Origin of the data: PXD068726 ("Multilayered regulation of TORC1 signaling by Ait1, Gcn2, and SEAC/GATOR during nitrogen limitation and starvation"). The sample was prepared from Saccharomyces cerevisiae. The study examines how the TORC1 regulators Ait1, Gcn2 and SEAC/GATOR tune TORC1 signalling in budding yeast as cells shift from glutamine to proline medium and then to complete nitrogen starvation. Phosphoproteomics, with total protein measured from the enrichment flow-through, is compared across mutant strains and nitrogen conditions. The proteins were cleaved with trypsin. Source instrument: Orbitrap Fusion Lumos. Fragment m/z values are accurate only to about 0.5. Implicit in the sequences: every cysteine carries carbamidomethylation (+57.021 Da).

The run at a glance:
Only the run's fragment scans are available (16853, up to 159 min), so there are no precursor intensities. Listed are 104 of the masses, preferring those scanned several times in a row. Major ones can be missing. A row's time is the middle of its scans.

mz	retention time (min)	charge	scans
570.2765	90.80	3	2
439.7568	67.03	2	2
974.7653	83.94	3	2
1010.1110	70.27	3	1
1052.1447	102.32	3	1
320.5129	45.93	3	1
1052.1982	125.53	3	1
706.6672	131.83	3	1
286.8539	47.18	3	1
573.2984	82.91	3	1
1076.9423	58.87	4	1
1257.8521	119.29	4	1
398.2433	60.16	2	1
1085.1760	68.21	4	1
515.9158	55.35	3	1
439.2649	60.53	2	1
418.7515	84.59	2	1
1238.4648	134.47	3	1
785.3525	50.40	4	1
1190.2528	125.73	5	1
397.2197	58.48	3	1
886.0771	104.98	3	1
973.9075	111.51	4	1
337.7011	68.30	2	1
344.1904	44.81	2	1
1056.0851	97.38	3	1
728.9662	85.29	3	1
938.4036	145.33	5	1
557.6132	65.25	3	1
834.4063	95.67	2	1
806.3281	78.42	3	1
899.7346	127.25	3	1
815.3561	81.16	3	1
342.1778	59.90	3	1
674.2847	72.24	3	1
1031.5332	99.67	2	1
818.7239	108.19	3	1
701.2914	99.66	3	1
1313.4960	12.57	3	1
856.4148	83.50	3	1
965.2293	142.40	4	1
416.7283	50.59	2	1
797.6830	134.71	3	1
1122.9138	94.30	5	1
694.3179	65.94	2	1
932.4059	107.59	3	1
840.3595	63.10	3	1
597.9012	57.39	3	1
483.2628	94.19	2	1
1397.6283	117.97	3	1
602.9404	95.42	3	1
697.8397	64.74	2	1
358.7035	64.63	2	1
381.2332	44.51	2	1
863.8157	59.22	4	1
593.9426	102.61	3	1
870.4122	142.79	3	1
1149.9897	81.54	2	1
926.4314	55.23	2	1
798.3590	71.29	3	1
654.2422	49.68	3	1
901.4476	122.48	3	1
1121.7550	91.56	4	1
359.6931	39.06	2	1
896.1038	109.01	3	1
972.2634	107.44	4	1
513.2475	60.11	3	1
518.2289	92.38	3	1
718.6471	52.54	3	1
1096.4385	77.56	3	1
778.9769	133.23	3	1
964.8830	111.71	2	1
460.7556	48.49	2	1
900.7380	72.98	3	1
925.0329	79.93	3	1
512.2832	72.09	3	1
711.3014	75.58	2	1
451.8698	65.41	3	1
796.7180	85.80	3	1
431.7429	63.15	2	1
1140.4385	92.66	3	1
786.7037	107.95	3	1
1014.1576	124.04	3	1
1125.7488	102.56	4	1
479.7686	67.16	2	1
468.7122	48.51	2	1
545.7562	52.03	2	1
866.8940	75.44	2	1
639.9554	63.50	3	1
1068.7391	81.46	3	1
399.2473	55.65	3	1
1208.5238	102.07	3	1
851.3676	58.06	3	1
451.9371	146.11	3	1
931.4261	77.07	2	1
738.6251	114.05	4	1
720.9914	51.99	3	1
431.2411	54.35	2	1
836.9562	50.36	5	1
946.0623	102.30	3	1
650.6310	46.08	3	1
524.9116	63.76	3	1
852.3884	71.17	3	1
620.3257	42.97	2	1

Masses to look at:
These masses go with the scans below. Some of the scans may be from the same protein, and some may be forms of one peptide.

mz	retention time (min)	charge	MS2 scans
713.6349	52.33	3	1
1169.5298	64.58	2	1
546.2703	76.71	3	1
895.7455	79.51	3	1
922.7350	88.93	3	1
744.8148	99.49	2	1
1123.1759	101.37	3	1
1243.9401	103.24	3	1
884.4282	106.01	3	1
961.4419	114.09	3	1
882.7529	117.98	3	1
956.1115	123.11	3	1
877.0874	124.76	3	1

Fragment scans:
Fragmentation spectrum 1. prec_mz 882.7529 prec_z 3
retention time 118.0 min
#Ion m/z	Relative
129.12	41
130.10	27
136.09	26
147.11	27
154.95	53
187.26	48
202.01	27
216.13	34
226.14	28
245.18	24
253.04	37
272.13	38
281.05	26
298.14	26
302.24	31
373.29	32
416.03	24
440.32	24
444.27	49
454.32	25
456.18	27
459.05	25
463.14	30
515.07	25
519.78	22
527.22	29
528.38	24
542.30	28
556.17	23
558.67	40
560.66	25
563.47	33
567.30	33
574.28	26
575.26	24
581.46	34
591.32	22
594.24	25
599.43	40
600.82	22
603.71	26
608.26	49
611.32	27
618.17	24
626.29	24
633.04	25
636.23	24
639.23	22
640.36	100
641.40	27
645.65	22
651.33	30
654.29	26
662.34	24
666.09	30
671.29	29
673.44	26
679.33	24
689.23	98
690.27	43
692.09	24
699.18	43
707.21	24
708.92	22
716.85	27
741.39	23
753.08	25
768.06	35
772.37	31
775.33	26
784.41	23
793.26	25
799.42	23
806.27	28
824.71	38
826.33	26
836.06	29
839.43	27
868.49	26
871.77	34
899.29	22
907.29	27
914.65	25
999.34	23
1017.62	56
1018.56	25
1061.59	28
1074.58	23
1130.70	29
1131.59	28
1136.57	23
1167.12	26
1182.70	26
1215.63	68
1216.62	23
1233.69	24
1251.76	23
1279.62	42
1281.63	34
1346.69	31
Best hit: NSS(ph)VGKIDLGDTVPGFAAM(ox)PESAASK isolated at M+1
Assignment confidence: possible, 55%
Also possible: NSSVGKIDLGDT(ph)VPGFAAM(ox)PESAASK isolated at M+1 - unlikely, 15%; NS(ph)SVGKIDLGDTVPGFAAM(ox)PESAASK isolated at M+1 - unlikely, 10%; N(deam)SS(ph)VGKIDLGDTVPGFAAM(ox)PESAASK - unlikely, 5%
Source protein: Ceramide synthase LAG1 (LAG1, P38703)
Peak labels (best match): 129.12 y1-H2O, 147.11 y1, 202.01 b2, 454.32 y9^2+, 463.14 y5, 563.47 y11^2+, 574.28 y6-H2O, 636.23 b6-NH3, 640.36 y13^2+, 671.29 y7-H2O, 689.23 y7, 690.27 y7 isotope, 826.33 y17^2+, 907.29 y9, 1182.70 y12, 1279.62 y13

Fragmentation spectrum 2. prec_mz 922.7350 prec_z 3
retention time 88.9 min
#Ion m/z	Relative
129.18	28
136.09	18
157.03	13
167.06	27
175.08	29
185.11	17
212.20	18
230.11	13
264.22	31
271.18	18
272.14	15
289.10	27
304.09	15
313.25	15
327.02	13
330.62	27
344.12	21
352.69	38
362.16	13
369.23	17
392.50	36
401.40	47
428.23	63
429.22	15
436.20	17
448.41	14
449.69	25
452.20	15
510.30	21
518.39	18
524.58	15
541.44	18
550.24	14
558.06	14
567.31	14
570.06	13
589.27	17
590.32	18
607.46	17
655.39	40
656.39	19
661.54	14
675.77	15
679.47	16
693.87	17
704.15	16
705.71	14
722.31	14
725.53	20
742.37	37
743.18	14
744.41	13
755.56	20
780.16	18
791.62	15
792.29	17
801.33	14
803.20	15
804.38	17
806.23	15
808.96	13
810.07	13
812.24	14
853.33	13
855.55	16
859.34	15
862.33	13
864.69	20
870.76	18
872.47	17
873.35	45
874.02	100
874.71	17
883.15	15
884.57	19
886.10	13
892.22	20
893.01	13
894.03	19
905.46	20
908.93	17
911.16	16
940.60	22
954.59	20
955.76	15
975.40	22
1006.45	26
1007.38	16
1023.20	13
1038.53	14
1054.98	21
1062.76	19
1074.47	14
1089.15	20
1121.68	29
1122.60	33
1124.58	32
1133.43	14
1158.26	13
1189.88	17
Best hit: SDSNSASS(ph)NREQDSVDTYSNIPVGR isolated at M+1
Assignment confidence: unlikely, 30%
Also possible: SDSNSAS(ph)SNREQDSVDTYSNIPVGR isolated at M+1 - unlikely, 20%; S(ph)DSNSASSNREQDSVDTYSNIPVGR isolated at M+1 - unlikely, 15%; SDSNS(ph)ASSNREQDSVDTYSNIPVGR isolated at M+1 - unlikely, 10%; something unlisted - unlikely, 25%
The doubt is over which residue is modified.
Source protein: Activator of stress genes 1 (ASG1, P40467), if the peptide is right
Peak labels (best match): 136.09 imm Y, 157.03 y1-H2O, 175.08 y1, 428.23 y4, 429.22 y4 isotope, 541.44 y5, 655.39 y6, 656.39 y6 isotope, 742.37 y7, 743.18 y7 isotope, 905.46 y8, 975.40 y17^2+, 1006.45 y9, 1007.38 y9 isotope, 1089.15 y20-H3PO4^2+

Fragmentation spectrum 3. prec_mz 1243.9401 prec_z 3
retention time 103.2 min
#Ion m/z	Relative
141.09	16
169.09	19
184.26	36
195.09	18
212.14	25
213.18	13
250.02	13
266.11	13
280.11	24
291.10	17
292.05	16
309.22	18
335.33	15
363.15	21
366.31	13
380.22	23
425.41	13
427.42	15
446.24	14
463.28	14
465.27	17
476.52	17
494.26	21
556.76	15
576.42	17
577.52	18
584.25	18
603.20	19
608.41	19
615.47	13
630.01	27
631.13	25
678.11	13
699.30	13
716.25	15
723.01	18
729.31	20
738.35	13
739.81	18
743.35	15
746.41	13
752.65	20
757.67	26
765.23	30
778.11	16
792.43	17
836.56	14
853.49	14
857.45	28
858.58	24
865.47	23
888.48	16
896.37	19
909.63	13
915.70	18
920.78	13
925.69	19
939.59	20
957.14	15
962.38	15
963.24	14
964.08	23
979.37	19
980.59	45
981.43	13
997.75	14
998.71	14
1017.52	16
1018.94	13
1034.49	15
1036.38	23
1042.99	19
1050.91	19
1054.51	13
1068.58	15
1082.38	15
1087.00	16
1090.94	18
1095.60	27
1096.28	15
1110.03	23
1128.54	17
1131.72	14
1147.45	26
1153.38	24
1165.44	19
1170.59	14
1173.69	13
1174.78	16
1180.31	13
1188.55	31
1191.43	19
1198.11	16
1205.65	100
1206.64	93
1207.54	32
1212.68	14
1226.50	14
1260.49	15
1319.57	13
Best hit: NPPAIDNNNKLDHTTLS(ph)PISTSIPENSSDLQTSK isolated at M+1
Assignment confidence: possible, 60%
Also possible: NPPAIDNNNKLDHT(ph)TLSPISTSIPENSSDLQTSK isolated at M+1 - unlikely, 10%; NPPAIDNNNKLDHTT(ph)LSPISTSIPENSSDLQTSK isolated at M+1 - unlikely, 10%; NPPAIDNNNKLDHTTLSPIS(ph)TSIPENSSDLQTSK isolated at M+1 - unlikely, 5%; something unlisted - unlikely, 15%
The doubt is over which residue is modified.
Source protein: GTPase-activating protein SAC7 (SAC7, P17121)
Peak labels (best match): 184.26 a2, 195.09 b2-NH3, 212.14 b2, 309.22 b3, 335.33 y3, 363.15 b4-NH3, 380.22 b4, 463.28 y4, 576.42 y5, 608.41 b6, 836.56 b8, 865.47 y8, 979.37 y9, 1068.58 b19^2+, 1188.55 y11-NH3, 1205.65 y11, 1206.64 y11 isotope

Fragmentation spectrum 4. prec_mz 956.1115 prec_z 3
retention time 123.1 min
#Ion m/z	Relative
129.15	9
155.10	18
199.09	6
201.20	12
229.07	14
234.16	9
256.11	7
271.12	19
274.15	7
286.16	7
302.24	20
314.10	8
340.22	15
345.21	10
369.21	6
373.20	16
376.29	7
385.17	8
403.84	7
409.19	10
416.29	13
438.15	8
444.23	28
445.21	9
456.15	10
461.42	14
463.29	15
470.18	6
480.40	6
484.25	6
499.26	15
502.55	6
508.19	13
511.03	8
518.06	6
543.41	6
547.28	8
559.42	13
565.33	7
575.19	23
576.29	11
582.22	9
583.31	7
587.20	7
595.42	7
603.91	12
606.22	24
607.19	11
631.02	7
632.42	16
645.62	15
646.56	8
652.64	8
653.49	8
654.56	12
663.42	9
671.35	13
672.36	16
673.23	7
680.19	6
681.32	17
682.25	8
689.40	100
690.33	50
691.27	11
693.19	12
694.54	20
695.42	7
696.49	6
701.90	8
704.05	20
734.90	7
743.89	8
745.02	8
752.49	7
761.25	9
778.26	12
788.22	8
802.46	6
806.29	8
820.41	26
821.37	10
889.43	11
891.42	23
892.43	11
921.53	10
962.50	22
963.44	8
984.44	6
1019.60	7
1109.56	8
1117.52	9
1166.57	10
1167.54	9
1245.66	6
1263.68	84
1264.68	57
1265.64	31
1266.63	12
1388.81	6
Best hit: RNS(ph)S(ph)VGKIDLGDTVPGFAAMPESAASK isolated at M+1
Assignment confidence: confident, 99%
Source protein: Ceramide synthase LAG1 (LAG1, P38703)
Peak labels: 129.15 a1 or y1-H2O, 234.16 y2, 271.12 b2, 340.22 b3-H3PO4, 345.21 y7^2+, 376.29 y4, 438.15 b3, 463.29 y5, 559.42 b9^2+, 587.20 b4-H2O, 595.42 b11-H3PO4^2+, 606.22 b5-H3PO4, 607.19 b5-H3PO4 isotope, 632.42 y13^2+, 671.35 y7-H2O, 672.36 y7-NH3, 673.23 y7-NH3 isotope, 689.40 y7, 690.33 y7 isotope, 701.90 b12^2+, 752.49 b13^2+, 761.25 b6, 820.41 y8, 821.37 y8 isotope, 889.43 b7, 891.42 y9, 892.43 y9 isotope, 962.50 y10, 963.44 y10 isotope, 984.44 b8-H2O, 1019.60 b9-H3PO4, 1109.56 y11, 1117.52 b9, 1166.57 y12, 1167.54 y12 isotope, 1263.68 y13, 1264.68 y13 isotope

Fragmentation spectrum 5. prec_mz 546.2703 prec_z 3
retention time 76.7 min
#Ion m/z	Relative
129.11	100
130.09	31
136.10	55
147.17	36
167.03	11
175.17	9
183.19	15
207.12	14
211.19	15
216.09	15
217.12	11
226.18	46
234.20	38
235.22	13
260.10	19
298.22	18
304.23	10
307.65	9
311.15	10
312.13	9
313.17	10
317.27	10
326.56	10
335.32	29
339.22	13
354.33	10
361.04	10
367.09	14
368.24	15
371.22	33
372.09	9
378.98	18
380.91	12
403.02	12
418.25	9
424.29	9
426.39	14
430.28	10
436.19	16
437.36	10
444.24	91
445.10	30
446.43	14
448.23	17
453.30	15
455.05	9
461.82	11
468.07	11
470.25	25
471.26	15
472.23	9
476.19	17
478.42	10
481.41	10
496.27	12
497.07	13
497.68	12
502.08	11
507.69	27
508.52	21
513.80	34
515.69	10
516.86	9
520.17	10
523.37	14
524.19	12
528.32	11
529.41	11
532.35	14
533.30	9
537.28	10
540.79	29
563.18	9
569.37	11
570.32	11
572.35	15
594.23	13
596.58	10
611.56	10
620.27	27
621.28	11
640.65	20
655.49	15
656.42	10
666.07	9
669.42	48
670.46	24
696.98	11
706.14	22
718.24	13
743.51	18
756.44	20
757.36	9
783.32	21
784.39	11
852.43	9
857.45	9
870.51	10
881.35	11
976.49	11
Best hit: KMS(ph)FSGYSPKPISK
Assignment confidence: likely, 65%
Also possible: KMSFS(ph)GYSPKPISK - unlikely, 35%
The doubt is over which residue is modified.
Source protein: Lysophospholipid acyltransferase (ALE1, Q08548)
Peak labels (best match): 129.11 y1-H2O, 136.10 imm Y, 147.17 y1, 216.09 y2-H2O, 234.20 y2, 260.10 b2, 378.98 y7^2+, 444.24 y4, 445.10 y4 isotope, 513.80 prec-H3PO4^3+, 532.35 y10^2+, 572.35 y5, 620.27 b6-H3PO4, 621.28 b6-H3PO4 isotope, 669.42 y6, 670.46 y6 isotope, 696.98 b13-H3PO4^2+, 718.24 b6, 756.44 y7, 757.36 y7 isotope, 783.32 b7-H3PO4, 784.39 b7-H3PO4 isotope, 881.35 b7, 976.49 y9

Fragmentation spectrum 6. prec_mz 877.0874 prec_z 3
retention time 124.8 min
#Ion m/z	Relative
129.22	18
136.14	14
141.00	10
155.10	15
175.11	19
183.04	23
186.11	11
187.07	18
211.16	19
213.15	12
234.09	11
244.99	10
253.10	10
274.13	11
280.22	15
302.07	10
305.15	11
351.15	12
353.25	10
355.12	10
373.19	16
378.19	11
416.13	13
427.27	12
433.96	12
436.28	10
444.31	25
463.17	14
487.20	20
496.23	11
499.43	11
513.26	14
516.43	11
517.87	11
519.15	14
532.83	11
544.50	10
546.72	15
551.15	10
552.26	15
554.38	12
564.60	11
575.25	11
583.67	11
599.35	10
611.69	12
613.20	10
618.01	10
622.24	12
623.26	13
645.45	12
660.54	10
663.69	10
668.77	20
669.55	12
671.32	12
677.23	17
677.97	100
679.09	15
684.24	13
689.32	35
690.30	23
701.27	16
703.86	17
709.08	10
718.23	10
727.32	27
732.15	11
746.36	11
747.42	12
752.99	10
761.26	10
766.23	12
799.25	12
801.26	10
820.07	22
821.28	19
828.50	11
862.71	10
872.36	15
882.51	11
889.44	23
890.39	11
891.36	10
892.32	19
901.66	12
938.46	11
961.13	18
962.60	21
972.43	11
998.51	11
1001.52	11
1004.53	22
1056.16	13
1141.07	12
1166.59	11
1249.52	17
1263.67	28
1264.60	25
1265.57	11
Best hit: NS(ph)SVGKIDLGDTVPGFAAMPESAASK
Assignment confidence: possible, 50%
Also possible: NSS(ph)VGKIDLGDTVPGFAAMPESAASK - possible, 40%; NSSVGKIDLGDT(ph)VPGFAAMPESAASK - unlikely, 10%
The doubt is over which residue is modified.
Source protein: Ceramide synthase LAG1 (LAG1, P38703)
Peak labels (best match): 234.09 y2, 305.15 y3, 427.27 b5-H3PO4, 463.17 y5, 689.32 y7, 766.23 b7, 1166.59 y12 or b11, 1263.67 y13, 1264.60 y13 isotope

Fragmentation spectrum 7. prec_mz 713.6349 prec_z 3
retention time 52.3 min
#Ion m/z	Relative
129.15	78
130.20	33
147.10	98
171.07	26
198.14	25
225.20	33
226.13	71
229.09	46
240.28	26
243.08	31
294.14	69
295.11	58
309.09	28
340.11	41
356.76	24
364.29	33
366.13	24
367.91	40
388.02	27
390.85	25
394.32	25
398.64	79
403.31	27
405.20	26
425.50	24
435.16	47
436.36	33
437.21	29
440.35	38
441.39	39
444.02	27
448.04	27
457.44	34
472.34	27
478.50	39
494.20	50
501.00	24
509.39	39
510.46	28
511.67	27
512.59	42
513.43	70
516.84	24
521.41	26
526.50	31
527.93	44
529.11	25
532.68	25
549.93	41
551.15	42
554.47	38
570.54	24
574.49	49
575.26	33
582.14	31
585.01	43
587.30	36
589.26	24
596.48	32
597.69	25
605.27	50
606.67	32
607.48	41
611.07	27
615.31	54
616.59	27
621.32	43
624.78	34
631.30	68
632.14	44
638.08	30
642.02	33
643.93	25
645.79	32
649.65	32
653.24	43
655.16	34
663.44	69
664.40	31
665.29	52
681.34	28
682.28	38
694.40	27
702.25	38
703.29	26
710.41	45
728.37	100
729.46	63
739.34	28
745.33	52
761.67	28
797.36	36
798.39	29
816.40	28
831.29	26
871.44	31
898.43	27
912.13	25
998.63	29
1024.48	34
Best hit: QNNNNNNANSGTS(ph)PHAEFK isolated at M+1
Assignment confidence: probable, 90%
Also possible: QNNNNNNANSGT(ph)SPHAEFK isolated at M+1 - unlikely, 5%
The doubt is over which residue is modified.
Source protein: GTPase-activating protein SAC7 (SAC7, P17121)
Peak labels (best match): 147.10 y1, 243.08 b2, 294.14 y2, 405.20 y3-H2O, 494.20 y4, 631.30 y5, 663.44 y12^2+, 728.37 y6, 797.36 y7-H3PO4, 898.43 y8-H3PO4

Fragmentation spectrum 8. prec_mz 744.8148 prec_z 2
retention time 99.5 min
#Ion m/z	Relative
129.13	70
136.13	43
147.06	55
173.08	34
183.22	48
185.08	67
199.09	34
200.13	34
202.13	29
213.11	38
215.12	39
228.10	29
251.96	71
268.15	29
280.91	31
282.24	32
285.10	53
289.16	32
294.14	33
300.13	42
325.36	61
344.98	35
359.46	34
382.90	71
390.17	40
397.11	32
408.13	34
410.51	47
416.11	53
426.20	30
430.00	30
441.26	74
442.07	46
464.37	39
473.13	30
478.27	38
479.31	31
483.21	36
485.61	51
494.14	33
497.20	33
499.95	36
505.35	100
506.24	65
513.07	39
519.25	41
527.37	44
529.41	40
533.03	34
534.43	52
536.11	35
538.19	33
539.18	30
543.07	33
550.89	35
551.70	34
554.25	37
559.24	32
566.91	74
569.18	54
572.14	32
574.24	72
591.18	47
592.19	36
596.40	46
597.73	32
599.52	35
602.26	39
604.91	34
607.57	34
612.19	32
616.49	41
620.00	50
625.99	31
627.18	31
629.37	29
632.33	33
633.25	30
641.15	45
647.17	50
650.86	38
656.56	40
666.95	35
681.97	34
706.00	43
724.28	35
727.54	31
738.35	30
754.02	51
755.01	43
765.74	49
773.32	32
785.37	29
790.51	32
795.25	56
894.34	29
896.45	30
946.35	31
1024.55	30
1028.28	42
Best hit: NST(ph)PDEFLPNM(ox)K
Assignment confidence: likely, 75%
Also possible: NS(ph)TPDEFLPNM(ox)K - unlikely, 15%
The doubt is over which residue is modified.
Source protein: Activator of stress genes 1 (ASG1, P40467)
Peak labels (best match): 147.06 y1, 202.13 b2, 285.10 b3-H3PO4, 294.14 y2, 408.13 y3, 497.20 b5-H3PO4, 505.35 y4, 724.28 b6, 773.32 b7-H3PO4, 894.34 y7

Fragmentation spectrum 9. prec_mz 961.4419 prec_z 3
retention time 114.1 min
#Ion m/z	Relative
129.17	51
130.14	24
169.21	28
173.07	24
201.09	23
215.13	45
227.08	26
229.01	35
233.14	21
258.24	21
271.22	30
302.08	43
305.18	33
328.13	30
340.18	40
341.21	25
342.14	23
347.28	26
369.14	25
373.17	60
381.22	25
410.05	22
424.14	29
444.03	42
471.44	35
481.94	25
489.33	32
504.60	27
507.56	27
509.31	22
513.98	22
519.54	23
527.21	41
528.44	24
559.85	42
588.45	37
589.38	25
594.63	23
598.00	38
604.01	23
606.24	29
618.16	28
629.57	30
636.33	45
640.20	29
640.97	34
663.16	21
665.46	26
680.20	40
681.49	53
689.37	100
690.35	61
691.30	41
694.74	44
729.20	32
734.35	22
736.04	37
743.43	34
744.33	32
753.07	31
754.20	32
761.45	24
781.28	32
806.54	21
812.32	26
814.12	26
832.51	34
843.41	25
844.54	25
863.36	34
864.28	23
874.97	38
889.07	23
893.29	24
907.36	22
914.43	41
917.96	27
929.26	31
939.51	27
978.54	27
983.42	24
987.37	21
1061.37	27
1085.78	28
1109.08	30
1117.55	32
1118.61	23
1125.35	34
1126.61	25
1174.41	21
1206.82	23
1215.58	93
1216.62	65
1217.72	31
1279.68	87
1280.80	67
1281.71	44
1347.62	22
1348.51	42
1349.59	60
Best hit: RNS(ph)S(ph)VGKIDLGDTVPGFAAM(ox)PESAASK isolated at M+1
Assignment confidence: probable, 95%
Source protein: Ceramide synthase LAG1 (LAG1, P38703)
Peak labels: 129.17 a1 or y1-H2O, 271.22 b2, 305.18 y3, 340.18 b3-H3PO4, 381.22 b6^2+, 606.24 b5-H3PO4, 640.20 y13^2+, 663.16 b6-H3PO4, 689.37 y7, 907.36 y9, 978.54 y10, 1061.37 y21^2+, 1117.55 b9, 1118.61 b9 isotope, 1125.35 y11, 1279.68 y13, 1280.80 y13 isotope

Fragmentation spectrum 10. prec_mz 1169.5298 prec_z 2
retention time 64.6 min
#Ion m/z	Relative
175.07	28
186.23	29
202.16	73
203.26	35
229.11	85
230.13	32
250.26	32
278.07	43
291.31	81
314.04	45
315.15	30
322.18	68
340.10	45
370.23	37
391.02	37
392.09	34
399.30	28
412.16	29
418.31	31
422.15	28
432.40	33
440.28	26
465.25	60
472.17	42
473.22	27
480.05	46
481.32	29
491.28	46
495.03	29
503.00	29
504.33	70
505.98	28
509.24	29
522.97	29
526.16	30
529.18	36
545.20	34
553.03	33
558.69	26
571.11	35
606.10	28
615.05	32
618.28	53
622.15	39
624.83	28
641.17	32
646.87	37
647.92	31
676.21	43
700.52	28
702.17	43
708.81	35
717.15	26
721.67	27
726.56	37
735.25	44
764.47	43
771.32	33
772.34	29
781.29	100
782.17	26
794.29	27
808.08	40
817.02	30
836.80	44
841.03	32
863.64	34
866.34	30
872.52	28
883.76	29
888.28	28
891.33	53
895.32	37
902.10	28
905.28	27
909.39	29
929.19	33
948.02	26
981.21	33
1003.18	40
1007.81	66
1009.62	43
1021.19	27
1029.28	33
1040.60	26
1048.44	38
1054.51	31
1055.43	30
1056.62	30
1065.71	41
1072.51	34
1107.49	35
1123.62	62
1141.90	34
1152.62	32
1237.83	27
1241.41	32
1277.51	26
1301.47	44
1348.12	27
Best hit: SNASNNSNPDTINNNYNNVSGK
Assignment confidence: probable, 90%
Source protein: Activator of stress genes 1 (ASG1, P40467)
Peak labels: 186.23 y2-H2O, 202.16 b2, 291.31 y3, 504.33 y5, 618.28 y6, 771.32 b8-H2O, 781.29 y7, 782.17 y7 isotope, 895.32 y8, 1009.62 y9, 1123.62 y10

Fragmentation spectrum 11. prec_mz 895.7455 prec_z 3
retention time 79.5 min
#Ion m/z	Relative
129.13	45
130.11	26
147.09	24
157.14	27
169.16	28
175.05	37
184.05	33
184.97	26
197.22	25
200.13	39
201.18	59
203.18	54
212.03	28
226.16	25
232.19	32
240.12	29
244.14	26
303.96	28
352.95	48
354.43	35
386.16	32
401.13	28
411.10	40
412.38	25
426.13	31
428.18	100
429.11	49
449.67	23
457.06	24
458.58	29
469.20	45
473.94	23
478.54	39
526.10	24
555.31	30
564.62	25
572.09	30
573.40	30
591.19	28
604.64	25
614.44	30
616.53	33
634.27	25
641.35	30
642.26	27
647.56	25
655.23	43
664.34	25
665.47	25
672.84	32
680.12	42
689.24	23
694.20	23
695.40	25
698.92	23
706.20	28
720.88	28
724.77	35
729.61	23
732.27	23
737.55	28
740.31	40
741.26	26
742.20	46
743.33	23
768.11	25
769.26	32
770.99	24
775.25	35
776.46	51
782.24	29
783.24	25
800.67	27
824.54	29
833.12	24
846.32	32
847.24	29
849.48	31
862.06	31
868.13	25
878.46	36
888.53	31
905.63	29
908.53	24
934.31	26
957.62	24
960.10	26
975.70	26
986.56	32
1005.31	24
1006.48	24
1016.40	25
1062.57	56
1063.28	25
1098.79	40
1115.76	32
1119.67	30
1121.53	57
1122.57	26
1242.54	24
Best hit: SDSNSASSNREQDSVDTYSNIPVGR
Assignment confidence: probable, 90%
Source protein: Activator of stress genes 1 (ASG1, P40467)
Peak labels: 175.05 y1 or a2, 203.18 b2, 232.19 y2, 428.18 y4, 655.23 y6, 742.20 y7, 743.33 y7 isotope, 975.70 y17^2+, 1006.48 y9 or b10, 1016.40 b19^2+, 1062.57 y19^2+, 1121.53 y10, 1122.57 y10 isotope, 1242.54 y23^2+

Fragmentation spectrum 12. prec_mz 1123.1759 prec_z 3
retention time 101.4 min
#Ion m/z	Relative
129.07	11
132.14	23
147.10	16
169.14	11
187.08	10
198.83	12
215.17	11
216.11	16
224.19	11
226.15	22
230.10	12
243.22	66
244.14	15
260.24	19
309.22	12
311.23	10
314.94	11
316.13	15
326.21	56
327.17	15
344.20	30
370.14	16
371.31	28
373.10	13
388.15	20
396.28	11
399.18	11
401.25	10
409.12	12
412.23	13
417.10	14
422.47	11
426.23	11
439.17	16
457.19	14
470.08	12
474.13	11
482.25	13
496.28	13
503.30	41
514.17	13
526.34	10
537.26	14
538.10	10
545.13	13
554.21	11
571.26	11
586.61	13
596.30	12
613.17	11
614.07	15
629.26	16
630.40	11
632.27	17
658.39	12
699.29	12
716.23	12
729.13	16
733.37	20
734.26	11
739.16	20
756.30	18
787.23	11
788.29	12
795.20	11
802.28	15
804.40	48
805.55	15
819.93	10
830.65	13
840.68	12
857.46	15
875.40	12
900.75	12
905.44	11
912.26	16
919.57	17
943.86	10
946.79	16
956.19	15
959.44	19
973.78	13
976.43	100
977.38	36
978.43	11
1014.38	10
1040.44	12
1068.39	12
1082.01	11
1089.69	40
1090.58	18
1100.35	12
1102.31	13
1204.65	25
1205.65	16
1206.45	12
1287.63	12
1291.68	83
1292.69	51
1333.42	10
Best hit: unknown

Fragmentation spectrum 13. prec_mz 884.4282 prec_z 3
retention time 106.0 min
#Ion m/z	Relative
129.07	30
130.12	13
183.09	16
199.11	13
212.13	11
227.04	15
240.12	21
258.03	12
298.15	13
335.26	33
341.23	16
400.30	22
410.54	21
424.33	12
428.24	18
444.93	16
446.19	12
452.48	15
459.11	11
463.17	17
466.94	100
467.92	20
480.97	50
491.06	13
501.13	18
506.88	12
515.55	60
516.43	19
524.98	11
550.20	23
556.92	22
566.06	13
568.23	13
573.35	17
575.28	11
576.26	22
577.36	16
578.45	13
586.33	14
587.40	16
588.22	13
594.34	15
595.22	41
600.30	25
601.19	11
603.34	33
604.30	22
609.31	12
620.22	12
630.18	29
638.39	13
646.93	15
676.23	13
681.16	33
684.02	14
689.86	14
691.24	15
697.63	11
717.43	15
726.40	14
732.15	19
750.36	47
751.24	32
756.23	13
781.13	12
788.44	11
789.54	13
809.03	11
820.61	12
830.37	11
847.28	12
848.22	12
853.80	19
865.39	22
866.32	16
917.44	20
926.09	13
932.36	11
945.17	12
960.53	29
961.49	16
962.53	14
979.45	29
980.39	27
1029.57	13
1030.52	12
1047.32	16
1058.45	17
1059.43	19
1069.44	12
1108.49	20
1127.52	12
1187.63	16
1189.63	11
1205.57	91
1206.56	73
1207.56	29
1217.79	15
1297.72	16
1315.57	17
Best hit: LDHTTLS(ph)PISTSIPENSSDLQTSK
Assignment confidence: probable, 90%
Source protein: GTPase-activating protein SAC7 (SAC7, P17121)
Peak labels: 129.07 y1-H2O, 335.26 y3, 341.23 b6^2+, 446.19 y4-NH3, 463.17 y4, 480.97 b9-H3PO4^2+, 550.20 b5-H2O, 568.23 b5, 573.35 b10^2+, 576.26 y5, 603.34 y11^2+, 691.24 y6, 750.36 b7-H3PO4, 853.80 y16^2+, 865.39 y8, 960.53 b9-H3PO4, 961.49 b9-H3PO4 isotope, 979.45 y9, 1058.45 b9, 1108.49 y10, 1127.52 b10-H2O, 1205.57 y11, 1206.56 y11 isotope, 1315.57 b12-H2O

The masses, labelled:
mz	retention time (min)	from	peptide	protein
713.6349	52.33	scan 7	QNNNNNNANSGTS(ph)PHAEFK isolated at M+1 (site uncertain)	SAC7
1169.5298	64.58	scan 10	SNASNNSNPDTINNNYNNVSGK	ASG1
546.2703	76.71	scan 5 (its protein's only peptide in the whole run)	KMS(ph)FSGYSPKPISK (site uncertain)	ALE1 (rests on one peptide)
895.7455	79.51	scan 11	SDSNSASSNREQDSVDTYSNIPVGR	ASG1
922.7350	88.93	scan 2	SDSNSASS(ph)NREQDSVDTYSNIPVGR isolated at M+1 (only a guess)	ASG1, if the peptide is right
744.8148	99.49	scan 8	NST(ph)PDEFLPNM(ox)K (site uncertain)	ASG1
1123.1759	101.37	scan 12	unknown	-
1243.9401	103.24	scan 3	NPPAIDNNNKLDHTTLS(ph)PISTSIPENSSDLQTSK isolated at M+1 (site uncertain)	SAC7
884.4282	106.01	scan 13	LDHTTLS(ph)PISTSIPENSSDLQTSK	SAC7
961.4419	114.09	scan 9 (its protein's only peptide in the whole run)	RNS(ph)S(ph)VGKIDLGDTVPGFAAM(ox)PESAASK isolated at M+1	LAG1 (rests on one peptide)
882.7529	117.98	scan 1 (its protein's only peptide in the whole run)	NSS(ph)VGKIDLGDTVPGFAAM(ox)PESAASK isolated at M+1 (modification uncertain)	LAG1 (rests on one peptide)
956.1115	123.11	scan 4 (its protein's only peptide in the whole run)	RNS(ph)S(ph)VGKIDLGDTVPGFAAMPESAASK isolated at M+1	LAG1 (rests on one peptide)
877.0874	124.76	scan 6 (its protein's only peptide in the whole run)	NS(ph)SVGKIDLGDTVPGFAAMPESAASK (site uncertain)	LAG1 (rests on one peptide)

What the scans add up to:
- Scans 1, 4, 6 and 9: 2 peptides of Ceramide synthase LAG1 (LAG1, P38703). These scans cover residues 21-47 of its 411 residues.
- Scans 3, 7 and 13: 3 peptides of GTPase-activating protein SAC7 (SAC7, P17121). These scans cover residues 87-105 and 444-477 of its 654 residues.
- Scans 8, 10 and 11: 3 peptides of Activator of stress genes 1 (ASG1, P40467). These scans cover residues 198-234 and 810-831 of its 964 residues. Scan 2 may belong here too.